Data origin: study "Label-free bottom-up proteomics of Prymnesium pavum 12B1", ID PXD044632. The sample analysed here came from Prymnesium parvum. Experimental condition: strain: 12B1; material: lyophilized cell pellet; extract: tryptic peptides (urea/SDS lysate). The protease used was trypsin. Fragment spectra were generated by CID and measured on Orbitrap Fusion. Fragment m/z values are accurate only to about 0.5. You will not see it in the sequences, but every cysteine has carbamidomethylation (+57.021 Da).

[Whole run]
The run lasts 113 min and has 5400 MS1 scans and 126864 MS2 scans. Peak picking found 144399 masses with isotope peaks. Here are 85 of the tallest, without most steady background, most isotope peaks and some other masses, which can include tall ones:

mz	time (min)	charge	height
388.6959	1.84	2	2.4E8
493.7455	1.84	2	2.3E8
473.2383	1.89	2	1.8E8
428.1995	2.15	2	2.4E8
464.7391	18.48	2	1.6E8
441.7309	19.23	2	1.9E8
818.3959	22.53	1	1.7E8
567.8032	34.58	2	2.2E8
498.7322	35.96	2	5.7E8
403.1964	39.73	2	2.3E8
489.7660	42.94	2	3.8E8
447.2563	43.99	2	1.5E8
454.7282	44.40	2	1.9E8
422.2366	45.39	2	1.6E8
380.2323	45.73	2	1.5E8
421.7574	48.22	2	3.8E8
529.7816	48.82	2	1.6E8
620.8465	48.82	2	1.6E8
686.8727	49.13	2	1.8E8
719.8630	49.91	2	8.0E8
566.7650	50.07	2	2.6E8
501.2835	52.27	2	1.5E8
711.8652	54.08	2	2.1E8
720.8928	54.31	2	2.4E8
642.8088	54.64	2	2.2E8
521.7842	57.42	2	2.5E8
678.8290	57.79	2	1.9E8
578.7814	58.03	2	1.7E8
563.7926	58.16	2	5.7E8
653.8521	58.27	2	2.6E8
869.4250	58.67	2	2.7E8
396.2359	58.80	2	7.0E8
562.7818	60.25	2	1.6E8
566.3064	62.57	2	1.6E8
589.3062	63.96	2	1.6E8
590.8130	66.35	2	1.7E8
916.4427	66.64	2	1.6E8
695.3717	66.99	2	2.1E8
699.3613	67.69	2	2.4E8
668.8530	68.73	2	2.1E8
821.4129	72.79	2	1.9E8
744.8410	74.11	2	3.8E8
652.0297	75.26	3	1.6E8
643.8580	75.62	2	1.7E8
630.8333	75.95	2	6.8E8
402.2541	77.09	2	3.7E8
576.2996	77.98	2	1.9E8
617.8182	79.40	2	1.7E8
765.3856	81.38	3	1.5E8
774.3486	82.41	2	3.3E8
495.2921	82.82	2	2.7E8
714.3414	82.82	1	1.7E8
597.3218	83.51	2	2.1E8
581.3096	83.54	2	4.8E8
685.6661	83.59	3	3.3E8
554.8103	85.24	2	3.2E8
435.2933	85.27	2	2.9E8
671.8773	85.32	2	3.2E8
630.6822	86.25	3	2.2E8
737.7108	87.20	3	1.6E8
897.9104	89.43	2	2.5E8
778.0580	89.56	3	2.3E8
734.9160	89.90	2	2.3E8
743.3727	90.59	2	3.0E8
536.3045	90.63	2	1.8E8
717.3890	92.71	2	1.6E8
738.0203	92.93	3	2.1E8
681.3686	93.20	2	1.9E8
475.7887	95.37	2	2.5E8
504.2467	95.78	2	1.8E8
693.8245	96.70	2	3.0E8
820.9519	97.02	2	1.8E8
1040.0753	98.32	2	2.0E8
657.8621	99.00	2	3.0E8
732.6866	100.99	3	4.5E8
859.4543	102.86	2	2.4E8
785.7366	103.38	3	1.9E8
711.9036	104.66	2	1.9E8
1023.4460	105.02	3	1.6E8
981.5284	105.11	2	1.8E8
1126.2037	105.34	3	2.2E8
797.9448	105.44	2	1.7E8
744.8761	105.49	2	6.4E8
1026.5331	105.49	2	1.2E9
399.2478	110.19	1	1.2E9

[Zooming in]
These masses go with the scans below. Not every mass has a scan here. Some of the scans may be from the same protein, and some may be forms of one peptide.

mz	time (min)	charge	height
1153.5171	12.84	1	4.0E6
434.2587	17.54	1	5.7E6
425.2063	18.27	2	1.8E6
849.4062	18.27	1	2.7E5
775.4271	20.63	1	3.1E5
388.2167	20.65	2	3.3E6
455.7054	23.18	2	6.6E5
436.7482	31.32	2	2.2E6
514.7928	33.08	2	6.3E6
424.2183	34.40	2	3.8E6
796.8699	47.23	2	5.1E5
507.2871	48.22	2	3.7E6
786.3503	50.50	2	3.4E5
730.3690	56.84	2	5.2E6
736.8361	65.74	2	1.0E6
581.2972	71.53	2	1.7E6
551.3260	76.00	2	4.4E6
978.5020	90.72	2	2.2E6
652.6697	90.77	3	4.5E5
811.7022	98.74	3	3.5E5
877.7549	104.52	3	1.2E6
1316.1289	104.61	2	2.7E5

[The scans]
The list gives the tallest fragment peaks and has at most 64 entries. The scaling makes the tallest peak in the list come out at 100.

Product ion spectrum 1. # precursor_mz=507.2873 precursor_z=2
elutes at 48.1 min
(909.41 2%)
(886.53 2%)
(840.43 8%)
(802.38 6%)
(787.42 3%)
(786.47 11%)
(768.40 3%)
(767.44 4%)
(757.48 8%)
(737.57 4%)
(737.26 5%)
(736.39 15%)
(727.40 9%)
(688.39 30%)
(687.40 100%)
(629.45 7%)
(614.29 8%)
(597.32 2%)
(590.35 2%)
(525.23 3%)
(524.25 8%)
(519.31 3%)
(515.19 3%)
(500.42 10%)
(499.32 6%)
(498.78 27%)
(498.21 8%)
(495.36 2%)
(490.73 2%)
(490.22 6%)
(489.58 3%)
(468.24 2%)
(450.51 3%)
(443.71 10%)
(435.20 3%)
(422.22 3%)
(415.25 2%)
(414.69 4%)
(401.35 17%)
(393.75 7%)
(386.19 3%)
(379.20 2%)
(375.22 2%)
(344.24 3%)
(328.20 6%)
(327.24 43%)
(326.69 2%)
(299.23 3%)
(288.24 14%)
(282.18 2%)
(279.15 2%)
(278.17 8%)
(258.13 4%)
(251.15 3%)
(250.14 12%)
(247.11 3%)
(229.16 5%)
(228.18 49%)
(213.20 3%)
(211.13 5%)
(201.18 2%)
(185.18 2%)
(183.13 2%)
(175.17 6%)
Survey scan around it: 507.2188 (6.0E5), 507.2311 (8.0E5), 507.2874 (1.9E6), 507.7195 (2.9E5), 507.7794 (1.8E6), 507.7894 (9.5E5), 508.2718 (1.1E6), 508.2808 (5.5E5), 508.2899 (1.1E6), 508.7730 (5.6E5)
Interpreted peaks:
- 687.40: y7
- 228.18: b2
- 327.24: b3
- 688.39: y7 isotope
- 288.24: y2
- 786.47: y8
- 498.21: parent-H2O++
- 393.75: y8++
- 175.17: y1
- 211.13: b2-NH3
- 787.42: y8 isotope
- 344.24: y7++
- 519.31: y5
- 299.23: a3
- 375.22: y3
- 495.36: b5
- 590.35: y6
Ranking:
#1 LNVPAGSSIR [secure, 99%]
Protein: Urease (AB1Y20_023302, A0AB34JCS5)

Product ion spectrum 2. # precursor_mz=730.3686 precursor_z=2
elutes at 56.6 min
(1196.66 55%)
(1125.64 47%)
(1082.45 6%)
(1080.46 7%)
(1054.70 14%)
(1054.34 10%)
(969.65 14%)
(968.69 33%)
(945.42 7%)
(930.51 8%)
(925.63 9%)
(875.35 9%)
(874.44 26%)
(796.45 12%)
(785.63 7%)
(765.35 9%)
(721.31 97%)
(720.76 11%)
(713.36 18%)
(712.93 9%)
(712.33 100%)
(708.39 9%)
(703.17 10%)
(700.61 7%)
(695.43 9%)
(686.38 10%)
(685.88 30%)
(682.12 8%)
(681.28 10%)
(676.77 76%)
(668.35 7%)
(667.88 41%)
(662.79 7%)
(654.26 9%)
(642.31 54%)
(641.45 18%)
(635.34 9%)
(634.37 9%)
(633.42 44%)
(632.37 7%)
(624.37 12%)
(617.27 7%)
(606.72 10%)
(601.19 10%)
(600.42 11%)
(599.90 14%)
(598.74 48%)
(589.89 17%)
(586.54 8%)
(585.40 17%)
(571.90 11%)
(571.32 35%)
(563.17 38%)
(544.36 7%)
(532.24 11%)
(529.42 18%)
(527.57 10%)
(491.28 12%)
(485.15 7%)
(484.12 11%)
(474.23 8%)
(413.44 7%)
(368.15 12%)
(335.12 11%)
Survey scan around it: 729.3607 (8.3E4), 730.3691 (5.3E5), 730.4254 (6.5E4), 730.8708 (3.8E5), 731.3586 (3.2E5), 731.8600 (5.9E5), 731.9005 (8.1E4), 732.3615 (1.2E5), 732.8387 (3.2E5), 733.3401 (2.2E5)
Interpreted peaks:
- 721.31: parent-H2O++
- 1196.66: b12
- 642.31: b13++
- 1125.64: b11
- 685.88: b14++
- 1054.70: b10
- 624.37: b6
- 796.45: b8
- 335.12: y4
- 765.35: y8
- 925.63: b9
- 695.43: b7
Ranking:
#1 RPVLSAATEEAASSA [secure, 99%]
Protein: DUF2854 domain-containing protein (AB1Y20_015473, A0AB34K0B4)

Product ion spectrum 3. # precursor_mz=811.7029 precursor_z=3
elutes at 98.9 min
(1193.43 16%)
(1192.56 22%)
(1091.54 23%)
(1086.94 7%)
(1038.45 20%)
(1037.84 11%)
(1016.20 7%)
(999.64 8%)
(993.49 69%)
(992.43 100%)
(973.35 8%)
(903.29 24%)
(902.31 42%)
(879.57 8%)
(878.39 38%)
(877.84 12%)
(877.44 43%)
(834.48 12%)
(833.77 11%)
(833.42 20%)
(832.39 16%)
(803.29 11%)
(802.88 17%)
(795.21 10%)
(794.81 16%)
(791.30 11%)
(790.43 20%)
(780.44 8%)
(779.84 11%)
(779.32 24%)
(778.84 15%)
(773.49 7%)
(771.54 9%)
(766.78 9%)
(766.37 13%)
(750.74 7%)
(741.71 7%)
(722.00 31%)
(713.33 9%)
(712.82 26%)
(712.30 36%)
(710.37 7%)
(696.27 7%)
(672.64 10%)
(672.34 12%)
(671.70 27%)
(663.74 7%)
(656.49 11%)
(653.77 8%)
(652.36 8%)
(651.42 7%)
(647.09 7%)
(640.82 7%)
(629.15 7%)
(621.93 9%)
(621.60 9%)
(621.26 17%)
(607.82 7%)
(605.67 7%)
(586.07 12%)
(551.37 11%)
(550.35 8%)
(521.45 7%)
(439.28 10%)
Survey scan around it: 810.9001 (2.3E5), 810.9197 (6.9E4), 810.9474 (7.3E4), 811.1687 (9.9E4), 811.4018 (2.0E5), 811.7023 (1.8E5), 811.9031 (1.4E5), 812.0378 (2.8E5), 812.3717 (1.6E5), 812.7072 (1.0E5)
Interpreted peaks:
- 992.43: y8
- 993.49: y8 isotope
- 877.44: y7
- 902.31: b8
- 712.30: b13-H2O++
- 671.70: b12++
- 903.29: b8 isotope
- 779.32: b14++
- 1091.54: y9
- 1192.56: y10
- 621.26: b11++
- 832.39: y14++
- 1193.43: y10 isotope
- 766.37: y13++
- 439.28: y7++
- 550.35: y4
- 653.77: y11++
- 773.49: y20+++
- 1016.20: b18++
- 651.42: y5
Ranking:
#1 DM(ox)VHNSAMPEITVDPETFEVR [favoured, 80%]
#2 DMVHNSAM(ox)PEITVDPETFEVR [outside chance, 15%]
Protein: Urease (AB1Y20_023302, A0AB34JCS5)

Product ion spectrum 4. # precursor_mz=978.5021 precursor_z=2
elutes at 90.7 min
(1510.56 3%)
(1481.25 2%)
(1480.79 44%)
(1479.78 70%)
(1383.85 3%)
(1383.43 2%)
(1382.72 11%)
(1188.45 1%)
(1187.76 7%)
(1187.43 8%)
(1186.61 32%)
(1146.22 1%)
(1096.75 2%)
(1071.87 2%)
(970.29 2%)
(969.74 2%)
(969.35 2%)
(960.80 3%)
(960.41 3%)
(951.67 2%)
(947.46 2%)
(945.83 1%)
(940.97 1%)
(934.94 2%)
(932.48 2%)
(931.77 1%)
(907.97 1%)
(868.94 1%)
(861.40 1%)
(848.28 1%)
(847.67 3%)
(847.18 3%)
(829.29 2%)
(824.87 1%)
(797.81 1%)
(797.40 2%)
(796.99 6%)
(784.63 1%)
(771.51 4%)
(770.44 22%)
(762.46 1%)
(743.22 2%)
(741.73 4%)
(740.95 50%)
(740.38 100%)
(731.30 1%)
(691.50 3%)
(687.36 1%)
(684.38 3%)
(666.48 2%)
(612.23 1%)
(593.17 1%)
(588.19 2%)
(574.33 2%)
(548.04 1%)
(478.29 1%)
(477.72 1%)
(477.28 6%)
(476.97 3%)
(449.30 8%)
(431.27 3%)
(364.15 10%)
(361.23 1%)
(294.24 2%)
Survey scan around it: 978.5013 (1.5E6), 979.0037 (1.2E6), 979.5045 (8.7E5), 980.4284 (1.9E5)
Interpreted peaks:
- 740.38: y15++
- 1479.78: y15
- 1480.79: y15 isotope
- 1186.61: y12
- 770.44: b7
- 1382.72: y14
- 364.15: b3
- 1187.43: y12 isotope
- 449.30: a4
- 477.28: b4
- 796.99: y16++
- 771.51: b7 isotope
- 969.35: parent-H2O++
Ranking:
#1 YAELPPVPLETSAAAEAAR [probable, 90%]
Protein: DUF2854 domain-containing protein (AB1Y20_015473, A0AB34K0B4)

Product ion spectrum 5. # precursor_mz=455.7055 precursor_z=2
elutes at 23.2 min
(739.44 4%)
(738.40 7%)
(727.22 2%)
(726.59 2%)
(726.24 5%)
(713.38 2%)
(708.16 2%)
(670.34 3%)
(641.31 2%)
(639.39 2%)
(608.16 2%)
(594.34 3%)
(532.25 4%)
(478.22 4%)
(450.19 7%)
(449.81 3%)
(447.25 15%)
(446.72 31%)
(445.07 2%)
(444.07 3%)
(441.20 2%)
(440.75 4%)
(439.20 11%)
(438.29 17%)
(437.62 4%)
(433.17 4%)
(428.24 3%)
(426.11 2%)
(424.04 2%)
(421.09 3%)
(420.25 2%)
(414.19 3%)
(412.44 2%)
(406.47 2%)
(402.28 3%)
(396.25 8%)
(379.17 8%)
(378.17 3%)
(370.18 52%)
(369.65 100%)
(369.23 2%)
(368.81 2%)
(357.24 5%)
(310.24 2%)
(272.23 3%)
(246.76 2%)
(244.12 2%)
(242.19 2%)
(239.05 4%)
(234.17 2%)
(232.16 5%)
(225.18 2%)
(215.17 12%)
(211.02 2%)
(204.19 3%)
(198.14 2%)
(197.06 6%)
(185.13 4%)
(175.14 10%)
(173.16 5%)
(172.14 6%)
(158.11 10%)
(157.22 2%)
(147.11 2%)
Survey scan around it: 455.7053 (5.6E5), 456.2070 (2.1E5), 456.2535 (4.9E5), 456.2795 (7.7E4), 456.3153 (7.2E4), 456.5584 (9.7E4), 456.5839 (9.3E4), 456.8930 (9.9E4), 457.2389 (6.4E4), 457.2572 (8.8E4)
Interpreted peaks:
- 369.65: y6++
- 446.72: parent-H2O++
- 215.17: y2-NH3
- 175.14: y1
- 158.11: y1-NH3
- 379.17: y3
- 738.40: y6
- 232.16: y2
- 478.22: y4
- 433.17: b4
- 532.25: b5
- 739.44: y6 isotope
- 157.22: y1-H2O
Ranking:
#1 GDPYVM(ox)GR [secure, 99%]
Protein: Urease (AB1Y20_023302, A0AB34JCS5)

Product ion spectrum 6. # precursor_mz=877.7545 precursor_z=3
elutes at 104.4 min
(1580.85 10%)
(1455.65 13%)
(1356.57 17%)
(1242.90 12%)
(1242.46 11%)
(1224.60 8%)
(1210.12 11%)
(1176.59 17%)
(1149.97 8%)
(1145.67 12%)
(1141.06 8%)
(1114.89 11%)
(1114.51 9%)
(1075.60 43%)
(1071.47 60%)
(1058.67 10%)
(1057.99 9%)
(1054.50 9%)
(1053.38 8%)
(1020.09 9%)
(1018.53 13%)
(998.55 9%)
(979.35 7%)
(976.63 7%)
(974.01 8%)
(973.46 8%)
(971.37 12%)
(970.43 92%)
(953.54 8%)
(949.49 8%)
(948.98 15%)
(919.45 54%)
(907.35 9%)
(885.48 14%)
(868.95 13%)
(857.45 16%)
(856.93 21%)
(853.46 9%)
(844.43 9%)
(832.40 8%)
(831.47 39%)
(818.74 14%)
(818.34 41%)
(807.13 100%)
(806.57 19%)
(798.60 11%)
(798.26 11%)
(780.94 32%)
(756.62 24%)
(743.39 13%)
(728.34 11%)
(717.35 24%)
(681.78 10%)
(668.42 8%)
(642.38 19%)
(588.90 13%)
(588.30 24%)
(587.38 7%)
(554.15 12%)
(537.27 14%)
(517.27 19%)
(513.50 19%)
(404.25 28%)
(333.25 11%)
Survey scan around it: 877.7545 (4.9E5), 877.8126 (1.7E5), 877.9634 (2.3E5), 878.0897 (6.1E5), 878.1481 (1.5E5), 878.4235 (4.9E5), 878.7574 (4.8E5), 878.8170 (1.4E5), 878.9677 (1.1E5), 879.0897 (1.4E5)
Interpreted peaks:
- 807.13: b17++
- 970.43: b10
- 1071.47: b11
- 919.45: y9
- 1075.60: y11
- 818.34: y8
- 831.47: y17++
- 780.94: y16++
- 404.25: y4
- 717.35: y7
- 588.30: y6
- 856.93: b18++
- 517.27: y5
- 1176.59: y12
- 1356.57: b14
- 948.98: b20-H2O++
- 537.27: b6-NH3
- 588.90: y12++
- 1018.53: y10
- 1455.65: b15
- 554.15: b6
- 971.37: b10 isotope
- 333.25: y3
- 728.34: b15++
- 1054.50: b11-NH3
- 1057.99: b22++
- 1114.51: b23++
- 907.35: b19++
- 974.01: y20++
- 1149.97: b24++
- 1141.06: b24-H2O++
- 1053.38: b11-H2O
- 953.54: b10-NH3
Ranking:
#1 AGNPDVMEGVTPGMVTGVTTEAIAGEK [secure, 99%]
Protein: Urease (AB1Y20_023302, A0AB34JCS5)

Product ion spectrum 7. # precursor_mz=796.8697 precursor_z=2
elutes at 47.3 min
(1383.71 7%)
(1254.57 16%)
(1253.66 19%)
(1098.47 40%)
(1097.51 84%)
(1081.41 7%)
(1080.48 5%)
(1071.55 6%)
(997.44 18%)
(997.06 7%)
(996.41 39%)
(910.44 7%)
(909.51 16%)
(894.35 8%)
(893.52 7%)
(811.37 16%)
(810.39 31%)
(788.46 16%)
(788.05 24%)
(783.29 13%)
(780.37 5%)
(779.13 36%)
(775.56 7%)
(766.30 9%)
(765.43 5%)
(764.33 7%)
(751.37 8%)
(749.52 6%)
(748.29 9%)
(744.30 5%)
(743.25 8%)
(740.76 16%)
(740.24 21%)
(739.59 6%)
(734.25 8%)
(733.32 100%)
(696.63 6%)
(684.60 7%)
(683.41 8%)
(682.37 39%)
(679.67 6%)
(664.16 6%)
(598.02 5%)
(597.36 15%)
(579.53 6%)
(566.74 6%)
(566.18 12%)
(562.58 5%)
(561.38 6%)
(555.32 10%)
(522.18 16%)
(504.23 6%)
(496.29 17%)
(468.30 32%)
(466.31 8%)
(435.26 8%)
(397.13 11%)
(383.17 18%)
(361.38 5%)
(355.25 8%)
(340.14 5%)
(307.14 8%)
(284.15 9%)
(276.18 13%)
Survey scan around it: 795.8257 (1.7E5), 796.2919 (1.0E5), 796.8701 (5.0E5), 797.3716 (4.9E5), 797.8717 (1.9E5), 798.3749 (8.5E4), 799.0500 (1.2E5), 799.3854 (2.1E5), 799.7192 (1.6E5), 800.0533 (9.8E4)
Interpreted peaks:
- 1097.51: y9
- 1098.47: y9 isotope
- 682.37: y5
- 996.41: y8
- 468.30: a5
- 810.39: y6
- 788.05: parent-H2O++
- 740.24: y13++
- 1253.66: y11
- 496.29: b5
- 522.18: y4
- 811.37: y6 isotope
- 909.51: y7
- 1254.57: y11 isotope
- 597.36: b6
- 783.29: b8
- 397.13: b4
- 307.14: y2
- 683.41: y5 isotope
- 435.26: y3
- 894.35: b9-NH3
- 910.44: y7 isotope
- 893.52: b9-H2O
- 579.53: b6-H2O
- 664.16: y5-H2O
- 1071.55: b10
- 504.23: y4-H2O
- 1080.48: y9-NH3
- 340.14: b3
Ranking:
#1 LPEGVTSVQCSQCK [secure, 99%]
Protein: YABBY protein C-terminal domain-containing protein (AB1Y20_017535, A0AB34JNQ6)

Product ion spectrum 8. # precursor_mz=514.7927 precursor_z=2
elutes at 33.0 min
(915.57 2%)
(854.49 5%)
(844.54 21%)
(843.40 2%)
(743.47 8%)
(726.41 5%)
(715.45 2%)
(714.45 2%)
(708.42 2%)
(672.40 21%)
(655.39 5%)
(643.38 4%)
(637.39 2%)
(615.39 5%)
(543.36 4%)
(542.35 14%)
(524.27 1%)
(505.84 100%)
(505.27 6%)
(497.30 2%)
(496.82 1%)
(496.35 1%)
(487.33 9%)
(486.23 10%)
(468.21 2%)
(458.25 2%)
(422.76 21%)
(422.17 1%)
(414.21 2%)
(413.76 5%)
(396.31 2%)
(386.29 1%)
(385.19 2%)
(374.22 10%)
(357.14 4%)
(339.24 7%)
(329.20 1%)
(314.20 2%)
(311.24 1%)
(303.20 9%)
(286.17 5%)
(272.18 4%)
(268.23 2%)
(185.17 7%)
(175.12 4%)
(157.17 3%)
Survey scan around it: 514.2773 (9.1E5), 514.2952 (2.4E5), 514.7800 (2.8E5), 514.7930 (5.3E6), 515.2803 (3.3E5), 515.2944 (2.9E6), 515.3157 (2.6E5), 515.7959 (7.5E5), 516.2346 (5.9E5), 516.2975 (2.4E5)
Interpreted peaks:
- 505.84: parent-H2O++
- 672.40: y6
- 422.76: y8++
- 844.54: y8
- 542.35: b6
- 374.22: y3
- 487.33: y4
- 303.20: y2
- 743.47: y7
- 185.17: b2
- 339.24: b4-H2O
- 615.39: y5
- 413.76: y8-H2O++
- 854.49: b9
- 543.36: b6 isotope
- 175.12: y1
- 414.21: b5
- 458.25: y9++
- 268.23: b3-H2O
- 708.42: b8-H2O
- 637.39: b7-H2O
- 524.27: b6-H2O
Ranking:
#1 IATAGQLAQR [secure, 99%]
Protein: Urease (AB1Y20_023302, A0AB34JCS5)

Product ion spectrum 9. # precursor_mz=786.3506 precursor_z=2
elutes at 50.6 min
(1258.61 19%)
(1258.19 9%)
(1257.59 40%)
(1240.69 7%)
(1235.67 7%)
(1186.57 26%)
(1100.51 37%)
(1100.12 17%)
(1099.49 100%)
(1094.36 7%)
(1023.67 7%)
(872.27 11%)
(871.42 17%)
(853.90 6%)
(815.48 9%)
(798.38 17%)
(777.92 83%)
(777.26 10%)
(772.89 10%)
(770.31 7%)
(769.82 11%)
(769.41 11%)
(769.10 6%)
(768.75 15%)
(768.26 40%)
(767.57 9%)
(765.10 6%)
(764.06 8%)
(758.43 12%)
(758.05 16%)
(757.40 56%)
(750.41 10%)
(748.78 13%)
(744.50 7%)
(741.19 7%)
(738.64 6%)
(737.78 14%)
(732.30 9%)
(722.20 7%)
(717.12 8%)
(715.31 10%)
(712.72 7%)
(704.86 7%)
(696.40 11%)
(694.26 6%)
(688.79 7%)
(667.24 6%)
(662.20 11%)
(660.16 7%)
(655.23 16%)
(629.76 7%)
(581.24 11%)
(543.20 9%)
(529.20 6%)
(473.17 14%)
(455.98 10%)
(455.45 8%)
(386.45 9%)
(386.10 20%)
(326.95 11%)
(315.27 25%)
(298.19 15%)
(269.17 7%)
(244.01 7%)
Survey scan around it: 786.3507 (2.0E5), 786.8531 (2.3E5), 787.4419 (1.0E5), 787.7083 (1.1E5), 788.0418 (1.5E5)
Interpreted peaks:
- 1099.49: y10
- 757.40: y7
- 1257.59: y12
- 1186.57: y11
- 315.27: b2
- 386.10: b3
- 871.42: y8
- 798.38: b7-NH3
- 298.19: b2-NH3
- 473.17: b4
- 872.27: y8 isotope
- 777.26: parent-H2O++
- 815.48: b7
Ranking:
#1 WQASPMNPQNGGER [probable, 90%]
Protein: YABBY protein C-terminal domain-containing protein (AB1Y20_017535, A0AB34JNQ6)

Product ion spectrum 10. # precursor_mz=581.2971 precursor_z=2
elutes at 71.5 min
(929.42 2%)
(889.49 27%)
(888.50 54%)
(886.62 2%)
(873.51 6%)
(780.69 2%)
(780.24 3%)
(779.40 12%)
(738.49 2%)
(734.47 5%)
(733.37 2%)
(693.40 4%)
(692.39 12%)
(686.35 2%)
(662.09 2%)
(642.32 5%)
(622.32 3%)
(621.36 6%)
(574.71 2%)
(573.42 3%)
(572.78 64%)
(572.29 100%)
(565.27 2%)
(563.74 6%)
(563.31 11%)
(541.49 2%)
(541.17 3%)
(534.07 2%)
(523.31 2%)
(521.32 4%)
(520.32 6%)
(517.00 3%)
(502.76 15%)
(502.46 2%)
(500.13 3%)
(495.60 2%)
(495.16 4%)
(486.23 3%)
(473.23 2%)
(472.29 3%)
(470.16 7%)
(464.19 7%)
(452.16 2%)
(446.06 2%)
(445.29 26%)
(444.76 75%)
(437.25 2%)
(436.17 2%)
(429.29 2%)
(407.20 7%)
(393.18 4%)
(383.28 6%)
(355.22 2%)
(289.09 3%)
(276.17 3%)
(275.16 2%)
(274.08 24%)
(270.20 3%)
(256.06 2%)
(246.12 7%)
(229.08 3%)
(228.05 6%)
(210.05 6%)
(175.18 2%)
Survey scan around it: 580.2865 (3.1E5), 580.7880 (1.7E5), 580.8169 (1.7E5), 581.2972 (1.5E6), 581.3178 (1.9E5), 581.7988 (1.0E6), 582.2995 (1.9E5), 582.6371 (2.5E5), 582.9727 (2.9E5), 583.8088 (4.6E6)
Interpreted peaks:
- 572.29: parent-H2O++
- 444.76: y8++
- 888.50: y8
- 889.49: y8 isotope
- 274.08: b3
- 692.39: y6
- 470.16: b5
- 407.20: y3
- 246.12: a3
- 621.36: y5
- 520.32: y4
- 642.32: b7
- 693.40: y6 isotope
- 276.17: y2
- 541.17: b6
- 622.32: y5 isotope
- 175.18: y1
- 452.16: b5-H2O
- 523.31: b6-H2O
- 256.06: b3-H2O
Ranking:
#1 DGTPVATLMTR [secure, 99%]
Protein: Urease (AB1Y20_023302, A0AB34JCS5)

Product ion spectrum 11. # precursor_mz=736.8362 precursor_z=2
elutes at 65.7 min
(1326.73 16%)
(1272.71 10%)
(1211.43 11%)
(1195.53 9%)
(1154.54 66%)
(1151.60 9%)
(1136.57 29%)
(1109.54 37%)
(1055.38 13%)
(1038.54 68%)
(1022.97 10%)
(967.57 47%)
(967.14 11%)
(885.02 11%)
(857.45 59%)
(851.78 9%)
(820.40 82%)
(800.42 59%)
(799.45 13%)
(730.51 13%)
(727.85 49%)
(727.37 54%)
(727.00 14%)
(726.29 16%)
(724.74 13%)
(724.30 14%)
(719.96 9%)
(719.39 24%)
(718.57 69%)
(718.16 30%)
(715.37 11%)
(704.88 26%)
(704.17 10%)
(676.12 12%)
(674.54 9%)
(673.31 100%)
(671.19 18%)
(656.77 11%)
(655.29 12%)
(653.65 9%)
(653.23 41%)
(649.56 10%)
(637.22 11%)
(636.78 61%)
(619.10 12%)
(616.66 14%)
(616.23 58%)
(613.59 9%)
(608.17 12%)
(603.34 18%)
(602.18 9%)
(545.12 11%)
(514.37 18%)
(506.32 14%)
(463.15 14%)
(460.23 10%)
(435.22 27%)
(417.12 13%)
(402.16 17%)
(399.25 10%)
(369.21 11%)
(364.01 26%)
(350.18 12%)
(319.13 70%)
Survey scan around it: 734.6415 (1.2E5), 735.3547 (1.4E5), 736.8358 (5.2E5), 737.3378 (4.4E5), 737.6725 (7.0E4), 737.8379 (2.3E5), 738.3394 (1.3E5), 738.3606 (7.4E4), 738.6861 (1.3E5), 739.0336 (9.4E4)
Interpreted peaks:
- 673.31: y7
- 820.40: y8
- 319.13: y3
- 1038.54: y10
- 1154.54: b11
- 636.78: y12++
- 857.45: b8
- 800.42: b7
- 616.23: y6
- 727.37: parent-H2O++
- 967.57: y9
- 653.23: b6
- 1109.54: y11
- 1136.57: b11-H2O
- 435.22: b4
- 506.32: b5
- 1055.38: b10
- 417.12: b4-H2O
- 1211.43: b12
- 1272.71: y12
Ranking:
#1 AEYAAM(ox)FGPTVGDK [secure, 99%]
Protein: Urease (AB1Y20_023302, A0AB34JCS5)

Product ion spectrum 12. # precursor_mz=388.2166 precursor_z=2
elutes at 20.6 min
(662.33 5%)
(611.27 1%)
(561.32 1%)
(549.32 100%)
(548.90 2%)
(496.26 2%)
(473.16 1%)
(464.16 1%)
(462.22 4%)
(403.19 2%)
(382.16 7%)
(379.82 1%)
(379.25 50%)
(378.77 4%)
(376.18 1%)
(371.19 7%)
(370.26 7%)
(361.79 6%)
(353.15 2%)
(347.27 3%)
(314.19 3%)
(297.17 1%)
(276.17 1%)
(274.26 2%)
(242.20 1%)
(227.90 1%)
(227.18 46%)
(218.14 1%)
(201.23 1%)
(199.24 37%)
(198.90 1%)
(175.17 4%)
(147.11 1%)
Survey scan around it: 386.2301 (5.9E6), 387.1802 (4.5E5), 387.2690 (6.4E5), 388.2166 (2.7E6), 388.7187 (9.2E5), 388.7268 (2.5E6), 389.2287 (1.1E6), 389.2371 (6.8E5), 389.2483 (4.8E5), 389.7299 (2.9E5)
Interpreted peaks:
- 549.32: y5
- 379.25: parent-H2O++
- 227.18: b2
- 199.24: a2
- 662.33: y6
- 175.17: y1
- 462.22: y4
- 347.27: y3
- 314.19: b3
Ranking:
#1 ILSDATR [secure, 99%]
Protein: DUF2854 domain-containing protein (AB1Y20_015473, A0AB34K0B4)

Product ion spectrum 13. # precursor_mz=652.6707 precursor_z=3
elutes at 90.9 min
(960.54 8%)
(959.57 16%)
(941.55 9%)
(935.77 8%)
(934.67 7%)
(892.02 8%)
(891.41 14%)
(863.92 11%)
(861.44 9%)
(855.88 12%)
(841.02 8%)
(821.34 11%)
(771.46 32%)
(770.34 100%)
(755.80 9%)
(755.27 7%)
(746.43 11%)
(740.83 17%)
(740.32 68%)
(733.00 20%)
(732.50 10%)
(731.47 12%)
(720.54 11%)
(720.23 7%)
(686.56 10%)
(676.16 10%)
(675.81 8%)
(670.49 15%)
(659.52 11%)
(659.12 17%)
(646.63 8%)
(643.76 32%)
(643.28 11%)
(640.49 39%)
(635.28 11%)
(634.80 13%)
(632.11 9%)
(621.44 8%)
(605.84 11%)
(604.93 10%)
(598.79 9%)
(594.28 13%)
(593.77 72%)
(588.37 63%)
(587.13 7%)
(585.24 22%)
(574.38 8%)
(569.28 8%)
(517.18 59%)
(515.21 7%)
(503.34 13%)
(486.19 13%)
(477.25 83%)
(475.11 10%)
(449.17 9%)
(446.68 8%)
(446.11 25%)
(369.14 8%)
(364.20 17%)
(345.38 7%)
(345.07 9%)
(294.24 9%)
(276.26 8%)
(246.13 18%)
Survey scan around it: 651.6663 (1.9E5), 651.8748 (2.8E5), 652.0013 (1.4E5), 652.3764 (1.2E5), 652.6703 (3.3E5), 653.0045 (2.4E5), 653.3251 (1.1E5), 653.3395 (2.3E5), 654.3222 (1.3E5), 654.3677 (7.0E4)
Same neutral mass as scan 4, in a different charge state and at about the same time. Shared peaks include that scan's b3, b4, b7 and y15++.
Interpreted peaks:
- 770.34: b7
- 477.25: b4
- 593.77: y12++
- 740.32: y15++
- 588.37: y6
- 517.18: y5
- 640.49: b12-H2O++
- 771.46: b7 isotope
- 643.76: y13++
- 446.11: y4
- 246.13: y2
- 364.20: b3
- 659.12: y7
- 891.41: b18++
- 855.88: b17++
- 720.54: b14++
- 605.84: b11++
- 746.43: y8
- 861.44: y17++
- 755.80: b15++
- 574.38: b5
Ranking:
#1 YAELPPVPLETSAAAEAAR [secure, 99%]
Protein: DUF2854 domain-containing protein (AB1Y20_015473, A0AB34K0B4)

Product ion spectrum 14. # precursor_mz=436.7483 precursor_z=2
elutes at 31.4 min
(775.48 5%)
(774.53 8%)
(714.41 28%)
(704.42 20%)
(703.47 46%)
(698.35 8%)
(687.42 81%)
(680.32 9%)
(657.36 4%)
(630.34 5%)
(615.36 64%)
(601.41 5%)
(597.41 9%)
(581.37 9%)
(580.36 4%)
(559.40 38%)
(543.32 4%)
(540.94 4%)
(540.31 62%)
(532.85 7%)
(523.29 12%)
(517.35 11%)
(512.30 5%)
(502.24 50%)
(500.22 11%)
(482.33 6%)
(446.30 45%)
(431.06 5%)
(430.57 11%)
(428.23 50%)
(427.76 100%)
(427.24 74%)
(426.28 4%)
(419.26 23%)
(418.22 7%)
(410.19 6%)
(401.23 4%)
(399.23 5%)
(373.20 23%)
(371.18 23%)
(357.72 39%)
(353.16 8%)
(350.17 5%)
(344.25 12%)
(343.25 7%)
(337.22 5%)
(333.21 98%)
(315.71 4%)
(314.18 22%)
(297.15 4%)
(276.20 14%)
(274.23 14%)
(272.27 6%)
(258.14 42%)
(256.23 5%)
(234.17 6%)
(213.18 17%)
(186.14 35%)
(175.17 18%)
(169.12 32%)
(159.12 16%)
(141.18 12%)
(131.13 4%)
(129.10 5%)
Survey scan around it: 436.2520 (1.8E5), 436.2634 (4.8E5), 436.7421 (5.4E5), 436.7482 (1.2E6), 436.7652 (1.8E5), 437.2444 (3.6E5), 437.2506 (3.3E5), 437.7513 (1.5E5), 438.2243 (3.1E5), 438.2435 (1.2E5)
Interpreted peaks:
- 427.76: parent-H2O++
- 333.21: y3
- 687.42: y6
- 427.24: b4
- 540.31: b5
- 446.30: y4
- 559.40: y5
- 186.14: b2
- 169.12: b2-NH3
- 314.18: b3
- 175.17: y1
- 276.20: y2
- 523.29: b5-NH3
- 344.25: y6++
- 597.41: b6
- 680.32: b7-H2O
- 698.35: b7
- 410.19: b4-NH3
- 512.30: a5
- 297.15: b3-NH3
- 580.36: b6-NH3
Ranking:
#1 GQQLLGTR [secure, 99%]
Protein: Urease (AB1Y20_023302, A0AB34JCS5)

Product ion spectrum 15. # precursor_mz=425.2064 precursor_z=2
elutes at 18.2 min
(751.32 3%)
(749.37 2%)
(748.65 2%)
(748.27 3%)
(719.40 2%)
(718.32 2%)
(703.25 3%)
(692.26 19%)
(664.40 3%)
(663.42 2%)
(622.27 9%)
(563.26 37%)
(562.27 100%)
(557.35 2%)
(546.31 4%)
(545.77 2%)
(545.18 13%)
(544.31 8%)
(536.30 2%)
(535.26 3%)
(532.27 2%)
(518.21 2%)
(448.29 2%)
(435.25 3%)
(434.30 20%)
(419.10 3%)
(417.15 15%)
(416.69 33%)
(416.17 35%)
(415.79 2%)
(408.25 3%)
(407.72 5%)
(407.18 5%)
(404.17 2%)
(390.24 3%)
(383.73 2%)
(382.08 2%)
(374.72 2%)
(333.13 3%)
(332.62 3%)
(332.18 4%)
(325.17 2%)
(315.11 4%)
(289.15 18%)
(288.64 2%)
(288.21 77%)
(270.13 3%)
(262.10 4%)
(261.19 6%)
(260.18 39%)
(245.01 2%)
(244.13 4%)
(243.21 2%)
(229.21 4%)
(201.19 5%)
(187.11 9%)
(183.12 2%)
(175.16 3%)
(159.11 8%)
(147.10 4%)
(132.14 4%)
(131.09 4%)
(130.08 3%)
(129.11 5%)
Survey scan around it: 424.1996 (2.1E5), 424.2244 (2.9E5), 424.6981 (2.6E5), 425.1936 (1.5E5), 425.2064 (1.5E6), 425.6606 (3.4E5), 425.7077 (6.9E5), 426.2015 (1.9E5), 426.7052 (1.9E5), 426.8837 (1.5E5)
Interpreted peaks:
- 562.27: y5
- 288.21: b2
- 260.18: a2
- 563.26: y5 isotope
- 416.69: parent-H2O++
- 434.30: y4
- 159.11: immonium W
- 544.31: y5-H2O
- 129.11: y1-H2O
- 147.10: y1
- 315.11: y3-H2O
- 244.13: y2-H2O
- 435.25: y4 isotope
- 270.13: b2-H2O
- 703.25: b6
- 374.72: y6++
Ranking:
#1 TWQTADK [secure, 98%]
Protein: Urease (AB1Y20_023302, A0AB34JCS5)

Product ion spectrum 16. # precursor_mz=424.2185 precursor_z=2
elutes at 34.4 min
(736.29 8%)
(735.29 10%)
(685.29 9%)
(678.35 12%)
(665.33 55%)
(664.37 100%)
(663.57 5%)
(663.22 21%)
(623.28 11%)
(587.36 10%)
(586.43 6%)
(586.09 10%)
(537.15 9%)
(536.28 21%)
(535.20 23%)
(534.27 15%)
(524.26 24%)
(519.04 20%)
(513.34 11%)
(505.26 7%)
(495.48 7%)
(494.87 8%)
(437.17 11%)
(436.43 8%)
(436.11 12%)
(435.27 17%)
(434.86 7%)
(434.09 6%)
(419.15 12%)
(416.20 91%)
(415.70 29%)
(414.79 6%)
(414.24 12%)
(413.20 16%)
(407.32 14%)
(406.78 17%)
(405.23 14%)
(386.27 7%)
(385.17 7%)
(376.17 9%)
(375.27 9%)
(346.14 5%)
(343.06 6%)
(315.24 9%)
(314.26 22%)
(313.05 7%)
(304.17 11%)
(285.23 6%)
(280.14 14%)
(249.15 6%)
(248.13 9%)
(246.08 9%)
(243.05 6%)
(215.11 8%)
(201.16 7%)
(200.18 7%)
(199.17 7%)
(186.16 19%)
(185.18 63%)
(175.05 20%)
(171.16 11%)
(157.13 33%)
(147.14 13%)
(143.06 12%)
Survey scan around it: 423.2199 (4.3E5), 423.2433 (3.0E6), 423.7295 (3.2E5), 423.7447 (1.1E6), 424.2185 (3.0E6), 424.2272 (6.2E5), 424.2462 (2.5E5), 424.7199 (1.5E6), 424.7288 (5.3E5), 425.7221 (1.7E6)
Interpreted peaks:
- 416.20: parent-NH3++
- 185.18: b2
- 157.13: a2
- 314.26: b3
- 663.22: y5
- 175.05: y1
- 435.27: y3
- 413.20: b4
- 534.27: y4
- 304.17: y2
- 385.17: a4
Ranking:
#1 LAEVMER [secure, 98%]
Protein: Urease (AB1Y20_023302, A0AB34JCS5)

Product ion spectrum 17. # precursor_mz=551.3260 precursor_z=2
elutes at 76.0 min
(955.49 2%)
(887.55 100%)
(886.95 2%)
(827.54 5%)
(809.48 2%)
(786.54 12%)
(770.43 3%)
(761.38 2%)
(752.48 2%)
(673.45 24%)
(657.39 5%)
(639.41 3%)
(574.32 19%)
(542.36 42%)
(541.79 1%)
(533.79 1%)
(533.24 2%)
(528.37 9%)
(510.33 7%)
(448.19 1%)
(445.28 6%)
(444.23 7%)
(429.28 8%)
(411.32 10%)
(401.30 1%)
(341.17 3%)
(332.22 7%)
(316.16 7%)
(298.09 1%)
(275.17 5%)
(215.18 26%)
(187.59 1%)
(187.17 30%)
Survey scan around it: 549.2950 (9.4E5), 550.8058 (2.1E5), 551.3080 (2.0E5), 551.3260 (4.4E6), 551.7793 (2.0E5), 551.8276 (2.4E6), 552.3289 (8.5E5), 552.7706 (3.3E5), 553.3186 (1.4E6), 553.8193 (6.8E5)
Interpreted peaks:
- 887.55: y9
- 542.36: parent-H2O++
- 187.17: a2
- 215.18: b2
- 673.45: y7
- 574.32: y6
- 786.54: y8
- 411.32: b4-H2O
- 528.37: b5
- 429.28: b4
- 444.23: y9++
- 332.22: y4
- 510.33: b5-H2O
- 316.16: b3
- 657.39: b6
- 275.17: y3
- 827.54: b8
- 770.43: b7
- 639.41: b6-H2O
- 955.49: b10
- 752.48: b7-H2O
- 809.48: b8-H2O
- 401.30: a4
Ranking:
#1 TITLVEIGGAK [secure, 99%]
Protein: Urease (AB1Y20_023302, A0AB34JCS5)

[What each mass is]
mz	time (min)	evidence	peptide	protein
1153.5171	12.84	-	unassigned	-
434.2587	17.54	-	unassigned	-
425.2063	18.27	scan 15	TWQTADK	Urease (A0AB34JCS5)
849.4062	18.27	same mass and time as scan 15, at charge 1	TWQTADK	Urease (A0AB34JCS5)
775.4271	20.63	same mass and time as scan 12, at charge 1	ILSDATR	DUF2854 domain-containing protein (A0AB34K0B4)
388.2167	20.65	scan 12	ILSDATR	DUF2854 domain-containing protein (A0AB34K0B4)
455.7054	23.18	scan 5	GDPYVM(ox)GR	Urease (A0AB34JCS5)
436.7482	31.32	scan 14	GQQLLGTR	Urease (A0AB34JCS5)
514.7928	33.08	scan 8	IATAGQLAQR	Urease (A0AB34JCS5)
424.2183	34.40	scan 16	LAEVMER	Urease (A0AB34JCS5)
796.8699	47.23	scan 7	LPEGVTSVQCSQCK	YABBY protein C-terminal domain-containing protein (A0AB34JNQ6)
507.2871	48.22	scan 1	LNVPAGSSIR	Urease (A0AB34JCS5)
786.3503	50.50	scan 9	WQASPMNPQNGGER	YABBY protein C-terminal domain-containing protein (A0AB34JNQ6)
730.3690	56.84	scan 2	RPVLSAATEEAASSA	DUF2854 domain-containing protein (A0AB34K0B4)
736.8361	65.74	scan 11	AEYAAM(ox)FGPTVGDK	Urease (A0AB34JCS5)
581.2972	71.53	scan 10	DGTPVATLMTR	Urease (A0AB34JCS5)
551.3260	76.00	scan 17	TITLVEIGGAK	Urease (A0AB34JCS5)
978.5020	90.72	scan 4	YAELPPVPLETSAAAEAAR	DUF2854 domain-containing protein (A0AB34K0B4)
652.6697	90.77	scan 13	YAELPPVPLETSAAAEAAR	DUF2854 domain-containing protein (A0AB34K0B4)
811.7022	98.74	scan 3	DM(ox)VHNSAMPEITVDPETFEVR (site uncertain)	Urease (A0AB34JCS5)
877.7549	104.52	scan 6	AGNPDVMEGVTPGMVTGVTTEAIAGEK	Urease (A0AB34JCS5)
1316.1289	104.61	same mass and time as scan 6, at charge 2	AGNPDVMEGVTPGMVTGVTTEAIAGEK	Urease (A0AB34JCS5)

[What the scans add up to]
- Scans 1, 3, 5, 6, 8, 10, 11, 14, 15, 16 and 17: 11 peptides of Urease (AB1Y20_023302, A0AB34JCS5). These scans cover residues 13-22, 49-67, 190-199, 207-217, 235-241, 259-280, 361-387, 638-644 and 789-809 of its 832 residues.
- Scans 2, 4, 12 and 13: 3 peptides of DUF2854 domain-containing protein (AB1Y20_015473, A0AB34K0B4). These scans cover residues 77-95, 106-112 and 222-236 of its 236 residues.
- Scans 7 and 9: 2 peptides of YABBY protein C-terminal domain-containing protein (AB1Y20_017535, A0AB34JNQ6). These scans cover residues 23-36 and 109-122 of its 167 residues.